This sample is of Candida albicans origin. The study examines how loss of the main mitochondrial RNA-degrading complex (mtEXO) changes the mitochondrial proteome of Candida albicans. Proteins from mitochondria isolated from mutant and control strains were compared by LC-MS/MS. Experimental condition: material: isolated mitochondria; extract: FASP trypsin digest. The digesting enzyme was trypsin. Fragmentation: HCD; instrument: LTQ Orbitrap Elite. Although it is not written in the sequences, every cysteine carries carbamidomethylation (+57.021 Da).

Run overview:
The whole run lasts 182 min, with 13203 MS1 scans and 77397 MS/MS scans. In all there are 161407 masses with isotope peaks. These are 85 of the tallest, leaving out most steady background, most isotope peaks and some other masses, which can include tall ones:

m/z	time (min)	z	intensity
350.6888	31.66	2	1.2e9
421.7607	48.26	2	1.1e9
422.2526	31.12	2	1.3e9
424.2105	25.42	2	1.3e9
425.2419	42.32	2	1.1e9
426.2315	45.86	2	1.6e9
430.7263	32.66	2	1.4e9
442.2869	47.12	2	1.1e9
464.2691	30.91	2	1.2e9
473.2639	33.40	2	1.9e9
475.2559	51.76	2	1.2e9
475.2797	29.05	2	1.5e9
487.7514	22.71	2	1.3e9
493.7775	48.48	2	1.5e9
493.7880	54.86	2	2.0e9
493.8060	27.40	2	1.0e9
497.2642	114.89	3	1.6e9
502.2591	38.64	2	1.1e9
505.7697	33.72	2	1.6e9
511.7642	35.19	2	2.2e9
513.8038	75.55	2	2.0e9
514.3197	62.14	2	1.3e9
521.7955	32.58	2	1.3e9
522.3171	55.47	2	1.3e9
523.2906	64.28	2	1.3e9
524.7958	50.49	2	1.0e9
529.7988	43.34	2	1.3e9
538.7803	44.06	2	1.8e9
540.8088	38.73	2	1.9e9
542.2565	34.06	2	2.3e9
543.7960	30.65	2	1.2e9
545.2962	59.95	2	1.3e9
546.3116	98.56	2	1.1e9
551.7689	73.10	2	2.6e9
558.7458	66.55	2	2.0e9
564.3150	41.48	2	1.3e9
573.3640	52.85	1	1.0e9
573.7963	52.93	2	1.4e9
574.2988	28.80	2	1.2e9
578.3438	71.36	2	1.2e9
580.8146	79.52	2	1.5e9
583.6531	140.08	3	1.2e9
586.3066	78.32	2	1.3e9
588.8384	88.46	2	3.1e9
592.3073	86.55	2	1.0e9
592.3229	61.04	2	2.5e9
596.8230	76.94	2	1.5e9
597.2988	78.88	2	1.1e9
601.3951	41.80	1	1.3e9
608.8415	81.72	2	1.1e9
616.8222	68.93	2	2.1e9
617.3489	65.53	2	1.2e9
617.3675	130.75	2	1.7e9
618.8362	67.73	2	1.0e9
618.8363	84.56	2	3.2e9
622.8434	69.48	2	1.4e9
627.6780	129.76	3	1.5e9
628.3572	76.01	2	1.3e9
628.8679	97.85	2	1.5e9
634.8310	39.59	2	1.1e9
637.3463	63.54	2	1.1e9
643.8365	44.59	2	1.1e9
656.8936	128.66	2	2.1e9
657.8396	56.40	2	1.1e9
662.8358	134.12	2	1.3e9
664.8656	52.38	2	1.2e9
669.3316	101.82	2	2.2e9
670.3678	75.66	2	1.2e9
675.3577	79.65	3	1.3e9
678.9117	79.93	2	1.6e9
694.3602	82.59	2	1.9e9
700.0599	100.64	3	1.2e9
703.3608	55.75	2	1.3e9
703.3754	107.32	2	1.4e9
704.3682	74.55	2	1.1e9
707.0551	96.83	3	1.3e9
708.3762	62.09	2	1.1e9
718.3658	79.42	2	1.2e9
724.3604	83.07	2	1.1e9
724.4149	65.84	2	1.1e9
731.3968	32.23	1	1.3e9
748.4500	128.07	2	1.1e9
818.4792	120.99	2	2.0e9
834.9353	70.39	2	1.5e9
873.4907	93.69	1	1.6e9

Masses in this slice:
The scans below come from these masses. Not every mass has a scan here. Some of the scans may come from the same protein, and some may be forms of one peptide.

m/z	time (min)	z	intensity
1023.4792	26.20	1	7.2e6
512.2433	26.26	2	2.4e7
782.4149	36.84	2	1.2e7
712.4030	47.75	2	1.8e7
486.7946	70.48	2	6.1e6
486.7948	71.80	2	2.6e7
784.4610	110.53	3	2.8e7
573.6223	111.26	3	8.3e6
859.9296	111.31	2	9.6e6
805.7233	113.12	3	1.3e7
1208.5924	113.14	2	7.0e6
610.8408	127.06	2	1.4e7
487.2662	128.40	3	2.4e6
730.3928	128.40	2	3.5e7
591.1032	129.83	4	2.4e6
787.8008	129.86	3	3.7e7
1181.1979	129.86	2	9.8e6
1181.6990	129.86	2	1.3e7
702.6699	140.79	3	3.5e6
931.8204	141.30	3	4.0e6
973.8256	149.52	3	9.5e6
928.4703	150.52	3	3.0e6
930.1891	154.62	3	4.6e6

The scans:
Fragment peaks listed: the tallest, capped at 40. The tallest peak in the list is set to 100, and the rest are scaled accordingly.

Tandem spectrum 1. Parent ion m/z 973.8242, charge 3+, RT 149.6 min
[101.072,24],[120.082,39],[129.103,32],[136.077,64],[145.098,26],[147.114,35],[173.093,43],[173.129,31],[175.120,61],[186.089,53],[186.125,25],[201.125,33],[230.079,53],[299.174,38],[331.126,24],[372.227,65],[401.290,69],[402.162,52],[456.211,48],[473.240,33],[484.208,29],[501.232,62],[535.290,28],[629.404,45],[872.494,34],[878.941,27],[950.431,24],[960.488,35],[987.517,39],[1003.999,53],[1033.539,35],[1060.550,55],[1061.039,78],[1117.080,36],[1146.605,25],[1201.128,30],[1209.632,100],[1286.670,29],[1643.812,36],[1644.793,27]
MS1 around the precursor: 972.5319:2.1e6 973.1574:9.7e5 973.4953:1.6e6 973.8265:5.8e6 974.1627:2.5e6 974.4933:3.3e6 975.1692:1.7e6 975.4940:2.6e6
Match: ATDNVGQLLSYIENNGNKDQDIDLLR via the M+1 peak
Assignment confidence: firm, 98%
Runners-up: -
From: JAB1/MPN/MOV34 metalloenzyme domain-containing protein (CAALFM_C502660CA, Q5AG96)
Marked peaks:
[101.072,24] <immonium Q>,[120.082,39] <?>,[129.103,32] <?>,[136.077,64] <immonium Y>,[145.098,26] <a2>,[147.114,35] <?>,[173.093,43] <b2>,[173.129,31] <int(LS-CO)>,[175.120,61] <y1>,[186.089,53] <int(GQ)>,[186.125,25] <?>,[201.125,33] <int(LS)>,[230.079,53] <int(DN)>,[299.174,38] <int(GQL)>,[331.126,24] <int(TDN)>,[372.227,65] <?>,[401.290,69] <y3>,[402.162,52] <b4>,[456.211,48] <?>,[473.240,33] <a5>,[484.208,29] <b5-NH3>,[501.232,62] <b5>,[535.290,28] <?>,[629.404,45] <y5>,[872.494,34] <y7>,[878.941,27] <y15^2+>,[950.431,24] <?>,[960.488,35] <y16^2+>,[987.517,39] <y8>,[1003.999,53] <y17^2+>,[1033.539,35] <?>,[1060.550,55] <y18^2+>,[1061.039,78] <?>,[1117.080,36] <y19^2+>,[1146.605,25] <?>,[1201.128,30] <y21-NH3^2+>,[1209.632,100] <y21^2+>,[1286.670,29] <y11>,[1643.812,36] <y14>,[1644.793,27] <?>

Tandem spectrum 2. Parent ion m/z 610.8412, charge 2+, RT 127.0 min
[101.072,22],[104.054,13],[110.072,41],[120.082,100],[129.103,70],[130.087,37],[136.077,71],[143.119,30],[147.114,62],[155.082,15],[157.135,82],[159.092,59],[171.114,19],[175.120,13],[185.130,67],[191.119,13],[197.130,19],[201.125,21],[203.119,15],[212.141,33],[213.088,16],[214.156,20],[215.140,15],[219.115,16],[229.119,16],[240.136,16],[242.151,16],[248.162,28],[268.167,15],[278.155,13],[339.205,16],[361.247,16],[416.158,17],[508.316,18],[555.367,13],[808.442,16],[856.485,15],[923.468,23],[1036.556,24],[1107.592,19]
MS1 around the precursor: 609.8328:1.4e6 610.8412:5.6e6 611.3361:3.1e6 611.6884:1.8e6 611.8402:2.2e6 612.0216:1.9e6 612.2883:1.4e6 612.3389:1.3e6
Match: IALDNWFITK
Assignment confidence: firm, 99%
Runners-up: -
From: Actin family protein (FOB64_002517, A0A8H6F4N6)
Marked peaks:
[101.072,22] <?>,[104.054,13] <?>,[110.072,41] <?>,[120.082,100] <immonium F>,[129.103,70] <y1-H2O>,[130.087,37] <y1-NH3>,[136.077,71] <?>,[143.119,30] <?>,[147.114,62] <y1>,[155.082,15] <?>,[157.135,82] <a2>,[159.092,59] <immonium W>,[171.114,19] <?>,[175.120,13] <?>,[185.130,67] <b2>,[191.119,13] <?>,[197.130,19] <int(IT-H2O)>,[201.125,21] <int(LD-CO)>,[203.119,15] <?>,[212.141,33] <?>,[213.088,16] <?>,[214.156,20] <?>,[215.140,15] <int(IT)>,[219.115,16] <?>,[229.119,16] <int(LD)>,[240.136,16] <?>,[242.151,16] <?>,[248.162,28] <y2>,[268.167,15] <?>,[278.155,13] <?>,[339.205,16] <?>,[361.247,16] <y3>,[416.158,17] <int(DNW)>,[508.316,18] <y4>,[555.367,13] <?>,[808.442,16] <y6>,[856.485,15] <?>,[923.468,23] <y7>,[1036.556,24] <y8>,[1107.592,19] <y9>

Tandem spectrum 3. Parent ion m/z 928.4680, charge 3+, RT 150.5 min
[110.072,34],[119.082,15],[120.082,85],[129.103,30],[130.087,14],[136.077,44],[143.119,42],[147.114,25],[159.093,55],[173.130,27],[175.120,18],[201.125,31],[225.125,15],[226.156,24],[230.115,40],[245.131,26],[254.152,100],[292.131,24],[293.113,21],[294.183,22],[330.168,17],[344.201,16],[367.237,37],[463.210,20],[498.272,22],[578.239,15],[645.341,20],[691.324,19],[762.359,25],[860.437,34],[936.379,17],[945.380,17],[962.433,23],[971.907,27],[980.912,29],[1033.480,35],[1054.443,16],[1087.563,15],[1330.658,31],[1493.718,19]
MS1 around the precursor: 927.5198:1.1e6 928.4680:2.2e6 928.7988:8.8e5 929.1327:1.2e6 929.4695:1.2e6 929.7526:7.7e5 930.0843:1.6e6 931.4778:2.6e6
Match: IALDNWFITKADYEELGEDLVAEK via the M+1 peak
Assignment confidence: speculative, 35%
Runners-up: IALDN[Deamidated]WFITKADYEELGEDLVAEK (speculative, 20%); anything else (tentative, 45%)
The 1 Da shift has two readings: isotope or deamidation.
From: Actin family protein (FOB64_002517, A0A8H6F4N6), if the peptide is right
Marked peaks for the leading candidate:
[110.072,34] <?>,[119.082,15] <?>,[120.082,85] <immonium F>,[129.103,30] <y1-H2O>,[130.087,14] <y1-NH3>,[136.077,44] <immonium Y>,[143.119,42] <?>,[147.114,25] <y1>,[159.093,55] <immonium W>,[173.130,27] <?>,[175.120,18] <?>,[201.125,31] <?>,[225.125,15] <?>,[226.156,24] <?>,[230.115,40] <?>,[245.131,26] <?>,[254.152,100] <?>,[292.131,24] <?>,[293.113,21] <?>,[294.183,22] <?>,[330.168,17] <y3-NH3>,[344.201,16] <?>,[367.237,37] <?>,[463.210,20] <?>,[498.272,22] <?>,[578.239,15] <?>,[645.341,20] <?>,[691.324,19] <?>,[762.359,25] <?>,[860.437,34] <b7>,[936.379,17] <?>,[945.380,17] <?>,[962.433,23] <?>,[971.907,27] <?>,[980.912,29] <?>,[1033.480,35] <?>,[1054.443,16] <?>,[1087.563,15] <?>,[1330.658,31] <?>,[1493.718,19] <?>

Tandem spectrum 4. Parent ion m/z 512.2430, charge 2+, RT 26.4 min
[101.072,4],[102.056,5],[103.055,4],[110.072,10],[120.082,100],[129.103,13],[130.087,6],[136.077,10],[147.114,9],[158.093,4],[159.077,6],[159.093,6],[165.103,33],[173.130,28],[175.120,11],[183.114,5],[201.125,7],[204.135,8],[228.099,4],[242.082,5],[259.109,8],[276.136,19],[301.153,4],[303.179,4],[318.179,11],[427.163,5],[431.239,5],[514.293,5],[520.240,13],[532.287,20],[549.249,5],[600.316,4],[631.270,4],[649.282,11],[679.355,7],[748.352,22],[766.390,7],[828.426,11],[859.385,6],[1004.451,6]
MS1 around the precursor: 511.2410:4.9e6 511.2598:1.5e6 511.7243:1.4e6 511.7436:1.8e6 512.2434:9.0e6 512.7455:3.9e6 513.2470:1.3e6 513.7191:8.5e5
Match: FQVESDNGK
Assignment confidence: firm, 99%
Runners-up: -
From: Mitochondrial import inner membrane translocase subunit TIM21 (TIM21, Q59VW7)
Marked peaks:
[101.072,4] <immonium Q>,[102.056,5] <immonium E>,[103.055,4] <?>,[110.072,10] <?>,[120.082,100] <immonium F>,[129.103,13] <y1-H2O>,[130.087,6] <y1-NH3>,[136.077,10] <?>,[147.114,9] <y1>,[158.093,4] <?>,[159.077,6] <?>,[159.093,6] <?>,[165.103,33] <?>,[173.130,28] <?>,[175.120,11] <?>,[183.114,5] <?>,[201.125,7] <?>,[204.135,8] <y2>,[228.099,4] <?>,[242.082,5] <?>,[259.109,8] <b2-NH3>,[276.136,19] <b2>,[301.153,4] <y3-NH3>,[303.179,4] <?>,[318.179,11] <y3>,[427.163,5] <?>,[431.239,5] <?>,[514.293,5] <?>,[520.240,13] <y5>,[532.287,20] <?>,[549.249,5] <?>,[600.316,4] <?>,[631.270,4] <y6-H2O>,[649.282,11] <y6>,[679.355,7] <?>,[748.352,22] <y7>,[766.390,7] <?>,[828.426,11] <?>,[859.385,6] <y8-NH3>,[1004.451,6] <?>

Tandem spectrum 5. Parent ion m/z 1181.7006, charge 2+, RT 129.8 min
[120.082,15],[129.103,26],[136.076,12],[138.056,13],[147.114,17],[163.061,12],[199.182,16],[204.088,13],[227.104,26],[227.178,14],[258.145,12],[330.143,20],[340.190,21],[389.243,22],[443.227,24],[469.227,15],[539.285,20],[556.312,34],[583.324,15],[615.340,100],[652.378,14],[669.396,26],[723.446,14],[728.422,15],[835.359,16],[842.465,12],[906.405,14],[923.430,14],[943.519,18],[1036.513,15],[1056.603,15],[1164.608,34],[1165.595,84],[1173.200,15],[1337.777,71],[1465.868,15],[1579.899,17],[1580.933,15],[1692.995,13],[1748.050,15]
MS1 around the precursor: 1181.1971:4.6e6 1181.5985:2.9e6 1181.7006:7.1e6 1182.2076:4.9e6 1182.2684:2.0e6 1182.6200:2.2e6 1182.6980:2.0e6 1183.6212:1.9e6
Match: LLSNQLLNKPAILTNLPELEK via the M+1 peak
Assignment confidence: firm, 99%
Runners-up: -
From: JAB1/MPN/MOV34 metalloenzyme domain-containing protein (CAALFM_C502660CA, Q5AG96)
Marked peaks:
[120.082,15] <?>,[129.103,26] <y1-H2O>,[136.076,12] <?>,[138.056,13] <?>,[147.114,17] <y1>,[163.061,12] <?>,[199.182,16] <a2>,[204.088,13] <?>,[227.104,26] <int(PE)>,[227.178,14] <b2>,[258.145,12] <y2-H2O>,[330.143,20] <int(SNQ)>,[340.190,21] <int(LPE)>,[389.243,22] <y3>,[443.227,24] <int(LSNQ)>,[469.227,15] <?>,[539.285,20] <b5-NH3>,[556.312,34] <b5>,[583.324,15] <?>,[615.340,100] <y5>,[652.378,14] <b6-NH3>,[669.396,26] <b6>,[723.446,14] <?>,[728.422,15] <y6>,[835.359,16] <?>,[842.465,12] <y7>,[906.405,14] <?>,[923.430,14] <?>,[943.519,18] <y8>,[1036.513,15] <?>,[1056.603,15] <y9>,[1164.608,34] <?>,[1165.595,84] <?>,[1173.200,15] <?>,[1337.777,71] <y12>,[1465.868,15] <y13>,[1579.899,17] <y14>,[1580.933,15] <?>,[1692.995,13] <y15>,[1748.050,15] <?>

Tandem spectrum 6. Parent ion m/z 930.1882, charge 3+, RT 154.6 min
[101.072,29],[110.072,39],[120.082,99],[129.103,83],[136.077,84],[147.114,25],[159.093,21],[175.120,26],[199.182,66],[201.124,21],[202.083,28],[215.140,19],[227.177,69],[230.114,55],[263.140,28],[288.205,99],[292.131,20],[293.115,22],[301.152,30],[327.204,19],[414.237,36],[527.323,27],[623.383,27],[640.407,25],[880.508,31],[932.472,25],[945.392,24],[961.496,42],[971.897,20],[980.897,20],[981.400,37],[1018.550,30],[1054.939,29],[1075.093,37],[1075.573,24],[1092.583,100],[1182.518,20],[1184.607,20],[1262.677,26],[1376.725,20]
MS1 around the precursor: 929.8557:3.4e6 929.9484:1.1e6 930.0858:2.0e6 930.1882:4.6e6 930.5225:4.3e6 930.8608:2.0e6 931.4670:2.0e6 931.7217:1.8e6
Match: LLLSNVLITGGTSAANGLPDHIINDLR via the M+1 peak
Assignment confidence: good, 90%
Runners-up: -
From: Actin family protein (FOB64_002517, A0A8H6F4N6)
Marked peaks:
[101.072,29] <?>,[110.072,39] <immonium H>,[120.082,99] <?>,[129.103,83] <?>,[136.077,84] <?>,[147.114,25] <?>,[159.093,21] <?>,[175.120,26] <y1>,[199.182,66] <a2>,[201.124,21] <?>,[202.083,28] <?>,[215.140,19] <?>,[227.177,69] <b2>,[230.114,55] <int(SAA)>,[263.140,28] <?>,[288.205,99] <y2>,[292.131,20] <?>,[293.115,22] <?>,[301.152,30] <int(SNV)>,[327.204,19] <int(NVL)>,[414.237,36] <int(LSNV)>,[527.323,27] <?>,[623.383,27] <b6-NH3>,[640.407,25] <b6>,[880.508,31] <y7>,[932.472,25] <?>,[945.392,24] <?>,[961.496,42] <y19^2+>,[971.897,20] <?>,[980.897,20] <?>,[981.400,37] <?>,[1018.550,30] <?>,[1054.939,29] <?>,[1075.093,37] <?>,[1075.573,24] <?>,[1092.583,100] <y9>,[1182.518,20] <?>,[1184.607,20] <?>,[1262.677,26] <?>,[1376.725,20] <y12>

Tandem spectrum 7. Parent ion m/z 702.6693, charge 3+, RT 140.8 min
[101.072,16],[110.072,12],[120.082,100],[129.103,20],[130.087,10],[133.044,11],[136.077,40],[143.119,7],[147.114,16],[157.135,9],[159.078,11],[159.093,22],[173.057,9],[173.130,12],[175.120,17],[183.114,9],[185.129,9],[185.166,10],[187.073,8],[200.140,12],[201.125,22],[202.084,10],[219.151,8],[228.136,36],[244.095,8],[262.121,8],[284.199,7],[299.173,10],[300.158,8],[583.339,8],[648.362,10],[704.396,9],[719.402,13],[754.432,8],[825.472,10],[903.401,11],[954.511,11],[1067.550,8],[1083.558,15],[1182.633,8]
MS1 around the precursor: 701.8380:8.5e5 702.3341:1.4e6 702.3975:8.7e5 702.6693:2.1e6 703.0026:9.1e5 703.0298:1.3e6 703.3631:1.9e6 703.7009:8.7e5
Match: AGFSSEDLPSLVFNSNYMK
Assignment confidence: tentative, 60%
Runners-up: LANEVYIRDSNNNNNNNK (speculative, 5%); anything else (speculative, 35%)
Different peptides fit this precursor.
From: Actin family protein (FOB64_002517, A0A8H6F4N6), if the peptide is right
Marked peaks for the leading candidate:
[101.072,16] <a2>,[110.072,12] <?>,[120.082,100] <immonium F>,[129.103,20] <y1-H2O>,[130.087,10] <y1-NH3>,[133.044,11] <?>,[136.077,40] <immonium Y>,[143.119,7] <?>,[147.114,16] <y1>,[157.135,9] <?>,[159.078,11] <?>,[159.093,22] <?>,[173.057,9] <?>,[173.130,12] <?>,[175.120,17] <?>,[183.114,9] <?>,[185.129,9] <?>,[185.166,10] <?>,[187.073,8] <?>,[200.140,12] <?>,[201.125,22] <?>,[202.084,10] <?>,[219.151,8] <?>,[228.136,36] <?>,[244.095,8] <?>,[262.121,8] <?>,[284.199,7] <?>,[299.173,10] <?>,[300.158,8] <?>,[583.339,8] <?>,[648.362,10] <?>,[704.396,9] <?>,[719.402,13] <?>,[754.432,8] <?>,[825.472,10] <?>,[903.401,11] <y7>,[954.511,11] <?>,[1067.550,8] <?>,[1083.558,15] <?>,[1182.633,8] <?>

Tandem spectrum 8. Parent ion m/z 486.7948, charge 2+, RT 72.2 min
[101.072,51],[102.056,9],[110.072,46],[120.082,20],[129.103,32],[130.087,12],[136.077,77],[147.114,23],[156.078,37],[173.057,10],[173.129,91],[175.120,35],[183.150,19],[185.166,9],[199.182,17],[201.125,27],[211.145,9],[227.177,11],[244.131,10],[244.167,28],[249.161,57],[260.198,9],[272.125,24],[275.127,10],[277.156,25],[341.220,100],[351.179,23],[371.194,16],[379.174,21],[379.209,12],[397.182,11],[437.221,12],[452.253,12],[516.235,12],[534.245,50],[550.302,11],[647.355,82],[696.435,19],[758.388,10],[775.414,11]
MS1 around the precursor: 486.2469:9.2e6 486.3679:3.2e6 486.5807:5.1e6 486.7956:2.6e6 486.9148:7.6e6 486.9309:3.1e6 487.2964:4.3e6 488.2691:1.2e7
Match: IYIIEPPK
Assignment confidence: firm, 98%
Runners-up: -
From: Mitochondrial import inner membrane translocase subunit TIM21 (TIM21, Q59VW7)
Marked peaks:
[101.072,51] <?>,[102.056,9] <immonium E>,[110.072,46] <?>,[120.082,20] <?>,[129.103,32] <y1-H2O>,[130.087,12] <y1-NH3>,[136.077,77] <immonium Y>,[147.114,23] <y1>,[156.078,37] <?>,[173.057,10] <?>,[173.129,91] <?>,[175.120,35] <?>,[183.150,19] <?>,[185.166,9] <?>,[199.182,17] <?>,[201.125,27] <?>,[211.145,9] <?>,[227.177,11] <?>,[244.131,10] <?>,[244.167,28] <y2>,[249.161,57] <a2>,[260.198,9] <?>,[272.125,24] <?>,[275.127,10] <?>,[277.156,25] <b2>,[341.220,100] <y3>,[351.179,23] <?>,[371.194,16] <?>,[379.174,21] <?>,[379.209,12] <?>,[397.182,11] <?>,[437.221,12] <?>,[452.253,12] <y4-H2O>,[516.235,12] <?>,[534.245,50] <?>,[550.302,11] <?>,[647.355,82] <?>,[696.435,19] <y6>,[758.388,10] <?>,[775.414,11] <?>

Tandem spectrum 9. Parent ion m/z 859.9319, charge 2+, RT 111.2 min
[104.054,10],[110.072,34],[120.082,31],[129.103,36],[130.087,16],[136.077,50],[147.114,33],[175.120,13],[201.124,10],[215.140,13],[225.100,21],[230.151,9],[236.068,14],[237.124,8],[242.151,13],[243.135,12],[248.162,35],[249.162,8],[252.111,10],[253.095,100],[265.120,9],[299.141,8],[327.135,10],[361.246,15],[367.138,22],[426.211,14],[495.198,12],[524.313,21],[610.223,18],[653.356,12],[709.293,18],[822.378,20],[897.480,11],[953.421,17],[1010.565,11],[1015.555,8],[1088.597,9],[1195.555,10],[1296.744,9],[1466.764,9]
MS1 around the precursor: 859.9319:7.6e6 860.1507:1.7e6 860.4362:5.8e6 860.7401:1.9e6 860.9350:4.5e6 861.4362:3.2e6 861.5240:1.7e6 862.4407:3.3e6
Match: DHNQDVIMIEYLTK
Assignment confidence: firm, 99%
Runners-up: -
From: JAB1/MPN/MOV34 metalloenzyme domain-containing protein (CAALFM_C502660CA, Q5AG96)
Marked peaks:
[104.054,10] <immonium M>,[110.072,34] <immonium H>,[120.082,31] <?>,[129.103,36] <y1-H2O>,[130.087,16] <y1-NH3>,[136.077,50] <immonium Y>,[147.114,33] <y1>,[175.120,13] <?>,[201.124,10] <?>,[215.140,13] <int(LT)>,[225.100,21] <a2>,[230.151,9] <y2-H2O>,[236.068,14] <?>,[237.124,8] <?>,[242.151,13] <?>,[243.135,12] <int(IE)>,[248.162,35] <y2>,[249.162,8] <?>,[252.111,10] <int(HN)>,[253.095,100] <b2>,[265.120,9] <?>,[299.141,8] <?>,[327.135,10] <?>,[361.246,15] <y3>,[367.138,22] <b3>,[426.211,14] <?>,[495.198,12] <b4>,[524.313,21] <y4>,[610.223,18] <b5>,[653.356,12] <y5>,[709.293,18] <b6>,[822.378,20] <b7>,[897.480,11] <y7>,[953.421,17] <b8>,[1010.565,11] <y8>,[1015.555,8] <?>,[1088.597,9] <?>,[1195.555,10] <b10>,[1296.744,9] <?>,[1466.764,9] <y12>

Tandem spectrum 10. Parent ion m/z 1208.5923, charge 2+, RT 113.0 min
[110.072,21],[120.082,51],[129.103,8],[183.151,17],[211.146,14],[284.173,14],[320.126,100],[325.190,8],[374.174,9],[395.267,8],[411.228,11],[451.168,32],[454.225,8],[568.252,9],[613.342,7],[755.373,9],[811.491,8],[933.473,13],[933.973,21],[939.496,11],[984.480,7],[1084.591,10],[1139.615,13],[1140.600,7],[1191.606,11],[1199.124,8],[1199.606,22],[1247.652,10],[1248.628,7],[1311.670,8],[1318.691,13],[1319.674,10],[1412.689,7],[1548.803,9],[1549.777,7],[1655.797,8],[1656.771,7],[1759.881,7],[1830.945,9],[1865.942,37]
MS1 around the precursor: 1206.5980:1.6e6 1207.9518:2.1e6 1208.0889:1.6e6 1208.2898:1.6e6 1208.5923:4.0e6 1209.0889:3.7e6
Match: DGFMVPINETGDSIAIEDQVHK via the M+1 peak
Assignment confidence: good, 90%
Runners-up: -
From: JAB1/MPN/MOV34 metalloenzyme domain-containing protein (CAALFM_C502660CA, Q5AG96)
Marked peaks:
[110.072,21] <immonium H>,[120.082,51] <immonium F>,[129.103,8] <y1-H2O>,[183.151,17] <int(PI-CO)>,[211.146,14] <int(PI)>,[284.173,14] <y2>,[320.126,100] <b3>,[325.190,8] <int(PIN)>,[374.174,9] <?>,[395.267,8] <?>,[411.228,11] <?>,[451.168,32] <b4>,[454.225,8] <?>,[568.252,9] <?>,[613.342,7] <?>,[755.373,9] <y6>,[811.491,8] <?>,[933.473,13] <y17^2+>,[933.973,21] <y17^2+ iso1>,[939.496,11] <y8>,[984.480,7] <?>,[1084.591,10] <?>,[1139.615,13] <y10>,[1140.600,7] <?>,[1191.606,11] <?>,[1199.124,8] <?>,[1199.606,22] <?>,[1247.652,10] <?>,[1248.628,7] <?>,[1311.670,8] <y12>,[1318.691,13] <?>,[1319.674,10] <?>,[1412.689,7] <?>,[1548.803,9] <?>,[1549.777,7] <?>,[1655.797,8] <y15>,[1656.771,7] <?>,[1759.881,7] <?>,[1830.945,9] <?>,[1865.942,37] <y17>

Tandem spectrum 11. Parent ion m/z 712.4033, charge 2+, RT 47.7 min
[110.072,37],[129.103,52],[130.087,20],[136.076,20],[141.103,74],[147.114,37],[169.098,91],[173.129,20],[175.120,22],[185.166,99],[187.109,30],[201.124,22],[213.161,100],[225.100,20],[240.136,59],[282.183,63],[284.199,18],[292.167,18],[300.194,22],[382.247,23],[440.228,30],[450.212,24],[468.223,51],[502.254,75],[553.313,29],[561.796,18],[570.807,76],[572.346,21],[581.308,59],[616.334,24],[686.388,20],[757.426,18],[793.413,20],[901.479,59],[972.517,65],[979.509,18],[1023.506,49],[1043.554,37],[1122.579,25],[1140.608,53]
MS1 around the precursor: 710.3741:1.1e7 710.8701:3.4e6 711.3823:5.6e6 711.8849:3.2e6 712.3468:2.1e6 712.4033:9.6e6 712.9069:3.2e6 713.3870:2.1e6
Match: VIAPAAGSANGPASIK
Assignment confidence: firm, 99%
Runners-up: -
From: JAB1/MPN/MOV34 metalloenzyme domain-containing protein (CAALFM_C502660CA, Q5AG96)
Marked peaks:
[110.072,37] <?>,[129.103,52] <y1-H2O>,[130.087,20] <y1-NH3>,[136.076,20] <?>,[141.103,74] <int(AP-CO)>,[147.114,37] <y1>,[169.098,91] <int(AP)>,[173.129,20] <int(SI-CO)>,[175.120,22] <?>,[185.166,99] <a2>,[187.109,30] <?>,[201.124,22] <int(SI)>,[213.161,100] <b2>,[225.100,20] <?>,[240.136,59] <int(APA)>,[282.183,63] <int(IAP)>,[284.199,18] <b3>,[292.167,18] <?>,[300.194,22] <?>,[382.247,23] <?>,[440.228,30] <?>,[450.212,24] <?>,[468.223,51] <?>,[502.254,75] <?>,[553.313,29] <?>,[561.796,18] <?>,[570.807,76] <y13^2+>,[572.346,21] <y6>,[581.308,59] <?>,[616.334,24] <?>,[686.388,20] <y7>,[757.426,18] <y8>,[793.413,20] <?>,[901.479,59] <y10>,[972.517,65] <y11>,[979.509,18] <?>,[1023.506,49] <?>,[1043.554,37] <y12>,[1122.579,25] <?>,[1140.608,53] <y13>

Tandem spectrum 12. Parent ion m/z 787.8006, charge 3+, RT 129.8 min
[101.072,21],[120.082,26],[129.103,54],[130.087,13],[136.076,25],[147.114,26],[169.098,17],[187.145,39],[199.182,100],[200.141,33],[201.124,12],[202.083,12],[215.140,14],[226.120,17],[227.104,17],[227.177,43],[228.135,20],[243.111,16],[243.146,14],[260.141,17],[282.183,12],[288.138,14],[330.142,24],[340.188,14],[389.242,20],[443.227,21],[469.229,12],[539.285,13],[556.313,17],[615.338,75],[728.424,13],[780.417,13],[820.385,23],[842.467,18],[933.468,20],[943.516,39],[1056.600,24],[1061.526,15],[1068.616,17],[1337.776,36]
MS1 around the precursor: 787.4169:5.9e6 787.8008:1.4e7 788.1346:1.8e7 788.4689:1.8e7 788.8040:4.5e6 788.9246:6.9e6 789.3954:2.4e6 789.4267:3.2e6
Match: LLSNQLLNKPAILTNLPELEK
Assignment confidence: firm, 99%
Runners-up: -
From: JAB1/MPN/MOV34 metalloenzyme domain-containing protein (CAALFM_C502660CA, Q5AG96)
Marked peaks:
[101.072,21] <immonium Q>,[120.082,26] <?>,[129.103,54] <y1-H2O>,[130.087,13] <y1-NH3>,[136.076,25] <?>,[147.114,26] <y1>,[169.098,17] <int(PA)>,[187.145,39] <int(LT-CO)>,[199.182,100] <a2>,[200.141,33] <int(LN-CO)>,[201.124,12] <int(LS)>,[202.083,12] <int(SN)>,[215.140,14] <int(LT)>,[226.120,17] <?>,[227.104,17] <int(PE)>,[227.177,43] <b2>,[228.135,20] <int(LN)>,[243.111,16] <int(NQ)>,[243.146,14] <int(NK)>,[260.141,17] <?>,[282.183,12] <int(PAI)>,[288.138,14] <?>,[330.142,24] <int(SNQ)>,[340.188,14] <int(LPE)>,[389.242,20] <y3>,[443.227,21] <int(LSNQ)>,[469.229,12] <int(PELE)>,[539.285,13] <b5-NH3>,[556.313,17] <b5>,[615.338,75] <y5>,[728.424,13] <y6>,[780.417,13] <?>,[820.385,23] <?>,[842.467,18] <y7>,[933.468,20] <?>,[943.516,39] <y8>,[1056.600,24] <y9>,[1061.526,15] <?>,[1068.616,17] <?>,[1337.776,36] <y12>

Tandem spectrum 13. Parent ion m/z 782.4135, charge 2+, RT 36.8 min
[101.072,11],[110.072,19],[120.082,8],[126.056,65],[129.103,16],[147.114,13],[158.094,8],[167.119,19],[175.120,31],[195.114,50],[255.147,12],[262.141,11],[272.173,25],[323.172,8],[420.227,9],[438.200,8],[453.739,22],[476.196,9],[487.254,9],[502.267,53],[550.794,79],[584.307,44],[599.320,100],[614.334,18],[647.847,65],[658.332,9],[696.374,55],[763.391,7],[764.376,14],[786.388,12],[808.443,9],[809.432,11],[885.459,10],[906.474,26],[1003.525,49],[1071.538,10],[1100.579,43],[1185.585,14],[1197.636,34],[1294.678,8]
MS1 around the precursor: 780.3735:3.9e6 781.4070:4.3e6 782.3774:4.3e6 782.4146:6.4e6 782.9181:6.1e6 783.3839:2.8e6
Match: TAPPPPPPPQPPQDK
Assignment confidence: firm, 99%
Runners-up: -
From: Mitochondrial import inner membrane translocase subunit TIM21 (TIM21, Q59VW7)
Marked peaks:
[101.072,11] <immonium Q>,[110.072,19] <?>,[120.082,8] <?>,[126.056,65] <?>,[129.103,16] <y1-H2O>,[147.114,13] <y1>,[158.094,8] <?>,[167.119,19] <int(PP-CO)>,[175.120,31] <?>,[195.114,50] <int(PP)>,[255.147,12] <?>,[262.141,11] <y2>,[272.173,25] <?>,[323.172,8] <int(PPQ)>,[420.227,9] <int(PPPQ)>,[438.200,8] <int(PPQD)>,[453.739,22] <y8^2+>,[476.196,9] <?>,[487.254,9] <y4>,[502.267,53] <y9^2+>,[550.794,79] <y10^2+>,[584.307,44] <y5>,[599.320,100] <y11^2+>,[614.334,18] <int(PPPPPQ)>,[647.847,65] <y12^2+>,[658.332,9] <?>,[696.374,55] <y13^2+>,[763.391,7] <?>,[764.376,14] <?>,[786.388,12] <?>,[808.443,9] <?>,[809.432,11] <?>,[885.459,10] <?>,[906.474,26] <y8>,[1003.525,49] <y9>,[1071.538,10] <?>,[1100.579,43] <y10>,[1185.585,14] <?>,[1197.636,34] <y11>,[1294.678,8] <y12>

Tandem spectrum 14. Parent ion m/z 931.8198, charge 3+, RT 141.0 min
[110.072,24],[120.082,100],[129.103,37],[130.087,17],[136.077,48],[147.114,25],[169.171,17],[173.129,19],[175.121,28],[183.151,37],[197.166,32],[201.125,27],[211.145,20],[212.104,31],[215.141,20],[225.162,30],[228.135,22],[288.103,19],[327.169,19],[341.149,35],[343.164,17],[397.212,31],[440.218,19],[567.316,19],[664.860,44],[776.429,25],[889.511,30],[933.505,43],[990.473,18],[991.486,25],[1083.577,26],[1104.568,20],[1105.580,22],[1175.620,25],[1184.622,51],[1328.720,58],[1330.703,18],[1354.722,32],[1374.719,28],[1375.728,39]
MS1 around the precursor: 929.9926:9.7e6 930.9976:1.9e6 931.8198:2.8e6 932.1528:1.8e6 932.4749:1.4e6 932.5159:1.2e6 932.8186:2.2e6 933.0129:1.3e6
Match: TTNVNNSYIFTPIPNEVINATITEK
Assignment confidence: tentative, 60%
Runners-up: anything else (tentative, 40%)
From: JAB1/MPN/MOV34 metalloenzyme domain-containing protein (CAALFM_C502660CA, Q5AG96), if the peptide is right
Marked peaks:
[110.072,24] <?>,[120.082,100] <immonium F>,[129.103,37] <y1-H2O>,[130.087,17] <y1-NH3>,[136.077,48] <immonium Y>,[147.114,25] <y1>,[169.171,17] <?>,[173.129,19] <?>,[175.121,28] <?>,[183.151,37] <?>,[197.166,32] <?>,[201.125,27] <?>,[211.145,20] <?>,[212.104,31] <?>,[215.141,20] <?>,[225.162,30] <?>,[228.135,22] <?>,[288.103,19] <?>,[327.169,19] <?>,[341.149,35] <int(PNE)>,[343.164,17] <int(NEV)>,[397.212,31] <?>,[440.218,19] <int(PNEV)>,[567.316,19] <?>,[664.860,44] <y12^2+>,[776.429,25] <y7>,[889.511,30] <y8>,[933.505,43] <?>,[990.473,18] <b9-NH3>,[991.486,25] <?>,[1083.577,26] <?>,[1104.568,20] <?>,[1105.580,22] <?>,[1175.620,25] <?>,[1184.622,51] <?>,[1328.720,58] <y12>,[1330.703,18] <?>,[1354.722,32] <?>,[1374.719,28] <?>,[1375.728,39] <?>

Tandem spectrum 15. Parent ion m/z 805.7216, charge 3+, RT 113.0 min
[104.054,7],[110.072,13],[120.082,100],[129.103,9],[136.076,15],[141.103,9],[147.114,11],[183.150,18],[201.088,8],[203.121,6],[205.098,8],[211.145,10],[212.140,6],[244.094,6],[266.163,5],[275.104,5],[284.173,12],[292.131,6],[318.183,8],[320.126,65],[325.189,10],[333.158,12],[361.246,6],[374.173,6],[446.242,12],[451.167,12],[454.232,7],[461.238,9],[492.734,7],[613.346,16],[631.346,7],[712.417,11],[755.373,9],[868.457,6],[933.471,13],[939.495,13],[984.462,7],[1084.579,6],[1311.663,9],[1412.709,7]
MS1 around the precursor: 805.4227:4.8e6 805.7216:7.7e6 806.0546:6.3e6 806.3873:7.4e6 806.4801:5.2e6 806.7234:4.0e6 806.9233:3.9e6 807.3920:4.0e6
Match: DGFMVPINETGDSIAIEDQVHK
Assignment confidence: good, 90%
Runners-up: -
From: JAB1/MPN/MOV34 metalloenzyme domain-containing protein (CAALFM_C502660CA, Q5AG96)
Marked peaks:
[104.054,7] <immonium M>,[110.072,13] <immonium H>,[120.082,100] <immonium F>,[129.103,9] <y1-H2O>,[136.076,15] <?>,[141.103,9] <?>,[147.114,11] <y1>,[183.150,18] <int(PI-CO)>,[201.088,8] <?>,[203.121,6] <?>,[205.098,8] <int(GF)>,[211.145,10] <int(PI)>,[212.140,6] <?>,[244.094,6] <int(NE)>,[266.163,5] <y2-H2O>,[275.104,5] <?>,[284.173,12] <y2>,[292.131,6] <a3>,[318.183,8] <?>,[320.126,65] <b3>,[325.189,10] <int(PIN)>,[333.158,12] <?>,[361.246,6] <?>,[374.173,6] <?>,[446.242,12] <?>,[451.167,12] <b4>,[454.232,7] <int(PINE)>,[461.238,9] <?>,[492.734,7] <?>,[613.346,16] <?>,[631.346,7] <?>,[712.417,11] <?>,[755.373,9] <y6>,[868.457,6] <y7>,[933.471,13] <y17^2+>,[939.495,13] <y8>,[984.462,7] <?>,[1084.579,6] <?>,[1311.663,9] <y12>,[1412.709,7] <y13>

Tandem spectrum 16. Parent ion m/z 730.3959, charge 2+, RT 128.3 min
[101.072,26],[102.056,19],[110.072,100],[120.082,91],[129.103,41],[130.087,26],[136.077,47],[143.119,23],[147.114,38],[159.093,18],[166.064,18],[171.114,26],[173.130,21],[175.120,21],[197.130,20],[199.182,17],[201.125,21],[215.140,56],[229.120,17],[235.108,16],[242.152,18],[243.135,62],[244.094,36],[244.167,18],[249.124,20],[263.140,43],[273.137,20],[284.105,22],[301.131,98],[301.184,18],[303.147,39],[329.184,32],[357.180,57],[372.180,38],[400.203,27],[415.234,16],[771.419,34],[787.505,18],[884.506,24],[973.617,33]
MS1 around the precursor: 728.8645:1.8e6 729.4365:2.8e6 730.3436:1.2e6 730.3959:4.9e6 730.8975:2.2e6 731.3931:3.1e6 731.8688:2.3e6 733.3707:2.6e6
Match: IGGGSGFLGLNWGPK
Assignment confidence: good, 90%
Runners-up: -
From: Mitochondrial import inner membrane translocase subunit TIM21 (TIM21, Q59VW7)
Marked peaks:
[101.072,26] <?>,[102.056,19] <?>,[110.072,100] <?>,[120.082,91] <immonium F>,[129.103,41] <y1-H2O>,[130.087,26] <y1-NH3>,[136.077,47] <?>,[143.119,23] <a2>,[147.114,38] <y1>,[159.093,18] <immonium W>,[166.064,18] <?>,[171.114,26] <b2>,[173.130,21] <?>,[175.120,21] <?>,[197.130,20] <?>,[199.182,17] <?>,[201.125,21] <?>,[215.140,56] <?>,[229.120,17] <?>,[235.108,16] <?>,[242.152,18] <?>,[243.135,62] <?>,[244.094,36] <?>,[244.167,18] <y2>,[249.124,20] <?>,[263.140,43] <?>,[273.137,20] <?>,[284.105,22] <?>,[301.131,98] <?>,[301.184,18] <?>,[303.147,39] <?>,[329.184,32] <?>,[357.180,57] <?>,[372.180,38] <?>,[400.203,27] <?>,[415.234,16] <?>,[771.419,34] <y7>,[787.505,18] <?>,[884.506,24] <y8>,[973.617,33] <?>

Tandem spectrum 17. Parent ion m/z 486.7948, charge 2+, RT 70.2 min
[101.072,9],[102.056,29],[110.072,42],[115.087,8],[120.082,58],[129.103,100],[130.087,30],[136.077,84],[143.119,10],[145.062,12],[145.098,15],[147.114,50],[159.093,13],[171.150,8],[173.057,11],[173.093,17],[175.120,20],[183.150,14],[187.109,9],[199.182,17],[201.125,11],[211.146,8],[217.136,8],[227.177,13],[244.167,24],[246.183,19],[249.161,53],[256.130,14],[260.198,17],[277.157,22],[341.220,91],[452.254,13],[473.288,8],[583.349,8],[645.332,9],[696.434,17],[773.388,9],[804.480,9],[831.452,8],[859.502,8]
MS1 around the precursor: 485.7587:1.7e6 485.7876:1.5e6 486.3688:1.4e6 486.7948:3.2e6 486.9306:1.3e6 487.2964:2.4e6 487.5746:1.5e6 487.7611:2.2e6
The same precursor as scan 8, but 2 min earlier. Shared peaks include that scan's b2, y1, y2, y3 and y6.
Match: IYIIEPPK
Assignment confidence: firm, 99%
Runners-up: -
From: Mitochondrial import inner membrane translocase subunit TIM21 (TIM21, Q59VW7)
Marked peaks:
[101.072,9] <?>,[102.056,29] <immonium E>,[110.072,42] <?>,[115.087,8] <?>,[120.082,58] <?>,[129.103,100] <y1-H2O>,[130.087,30] <y1-NH3>,[136.077,84] <immonium Y>,[143.119,10] <?>,[145.062,12] <?>,[145.098,15] <?>,[147.114,50] <y1>,[159.093,13] <?>,[171.150,8] <?>,[173.057,11] <?>,[173.093,17] <?>,[175.120,20] <?>,[183.150,14] <?>,[187.109,9] <?>,[199.182,17] <int(II-CO)>,[201.125,11] <?>,[211.146,8] <?>,[217.136,8] <?>,[227.177,13] <int(II)>,[244.167,24] <y2>,[246.183,19] <?>,[249.161,53] <a2>,[256.130,14] <?>,[260.198,17] <?>,[277.157,22] <b2>,[341.220,91] <y3>,[452.254,13] <y4-H2O>,[473.288,8] <?>,[583.349,8] <y5>,[645.332,9] <?>,[696.434,17] <y6>,[773.388,9] <?>,[804.480,9] <?>,[831.452,8] <?>,[859.502,8] <y7>

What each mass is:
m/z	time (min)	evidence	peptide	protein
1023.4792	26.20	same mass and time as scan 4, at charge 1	FQVESDNGK	TIM21
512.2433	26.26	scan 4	FQVESDNGK	TIM21
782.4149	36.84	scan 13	TAPPPPPPPQPPQDK	TIM21
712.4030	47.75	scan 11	VIAPAAGSANGPASIK	JAB1/MPN/MOV34 metalloenzyme domain-containing protein (Q5AG96)
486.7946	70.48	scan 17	IYIIEPPK	TIM21
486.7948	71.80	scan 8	IYIIEPPK	TIM21
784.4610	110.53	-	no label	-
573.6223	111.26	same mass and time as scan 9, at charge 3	DHNQDVIMIEYLTK	JAB1/MPN/MOV34 metalloenzyme domain-containing protein (Q5AG96)
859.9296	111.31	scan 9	DHNQDVIMIEYLTK	JAB1/MPN/MOV34 metalloenzyme domain-containing protein (Q5AG96)
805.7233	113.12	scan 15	DGFMVPINETGDSIAIEDQVHK	JAB1/MPN/MOV34 metalloenzyme domain-containing protein (Q5AG96)
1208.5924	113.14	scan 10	DGFMVPINETGDSIAIEDQVHK via the M+1 peak	JAB1/MPN/MOV34 metalloenzyme domain-containing protein (Q5AG96)
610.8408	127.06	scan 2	IALDNWFITK	Actin family protein (A0A8H6F4N6)
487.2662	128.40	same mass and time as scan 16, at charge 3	IGGGSGFLGLNWGPK	TIM21
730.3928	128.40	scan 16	IGGGSGFLGLNWGPK	TIM21
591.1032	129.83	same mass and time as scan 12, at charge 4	LLSNQLLNKPAILTNLPELEK	JAB1/MPN/MOV34 metalloenzyme domain-containing protein (Q5AG96)
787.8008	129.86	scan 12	LLSNQLLNKPAILTNLPELEK	JAB1/MPN/MOV34 metalloenzyme domain-containing protein (Q5AG96)
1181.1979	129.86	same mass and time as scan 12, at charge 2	LLSNQLLNKPAILTNLPELEK	JAB1/MPN/MOV34 metalloenzyme domain-containing protein (Q5AG96)
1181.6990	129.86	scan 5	LLSNQLLNKPAILTNLPELEK via the M+1 peak	JAB1/MPN/MOV34 metalloenzyme domain-containing protein (Q5AG96)
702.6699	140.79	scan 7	AGFSSEDLPSLVFNSNYMK (uncertain)	Actin family protein (A0A8H6F4N6), if the peptide is right
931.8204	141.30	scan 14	TTNVNNSYIFTPIPNEVINATITEK (uncertain)	JAB1/MPN/MOV34 metalloenzyme domain-containing protein (Q5AG96), if the peptide is right
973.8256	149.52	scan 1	ATDNVGQLLSYIENNGNKDQDIDLLR via the M+1 peak	JAB1/MPN/MOV34 metalloenzyme domain-containing protein (Q5AG96)
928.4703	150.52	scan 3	IALDNWFITKADYEELGEDLVAEK via the M+1 peak (only a guess)	Actin family protein (A0A8H6F4N6), if the peptide is right
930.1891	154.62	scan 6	LLLSNVLITGGTSAANGLPDHIINDLR via the M+1 peak	Actin family protein (A0A8H6F4N6)

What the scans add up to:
- Scans 1, 5, 9, 10, 11, 12 and 15: 5 peptides of JAB1/MPN/MOV34 metalloenzyme domain-containing protein (CAALFM_C502660CA, Q5AG96). These scans cover residues 15-30, 71-92, 250-296 and 300-313 of its 335 residues. Scan 14 may belong here too.
- Scans 2 and 6: 2 peptides of Actin family protein (FOB64_002517, A0A8H6F4N6). These scans cover residues 318-344 and 403-412 of its 428 residues. Scans 3 and 7 may belong here too.
- Scans 4, 8, 13, 16 and 17: 4 peptides of Mitochondrial import inner membrane translocase subunit TIM21 (TIM21, Q59VW7). These scans cover residues 73-87, 199-207, 238-245 and 252-266 of its 268 residues.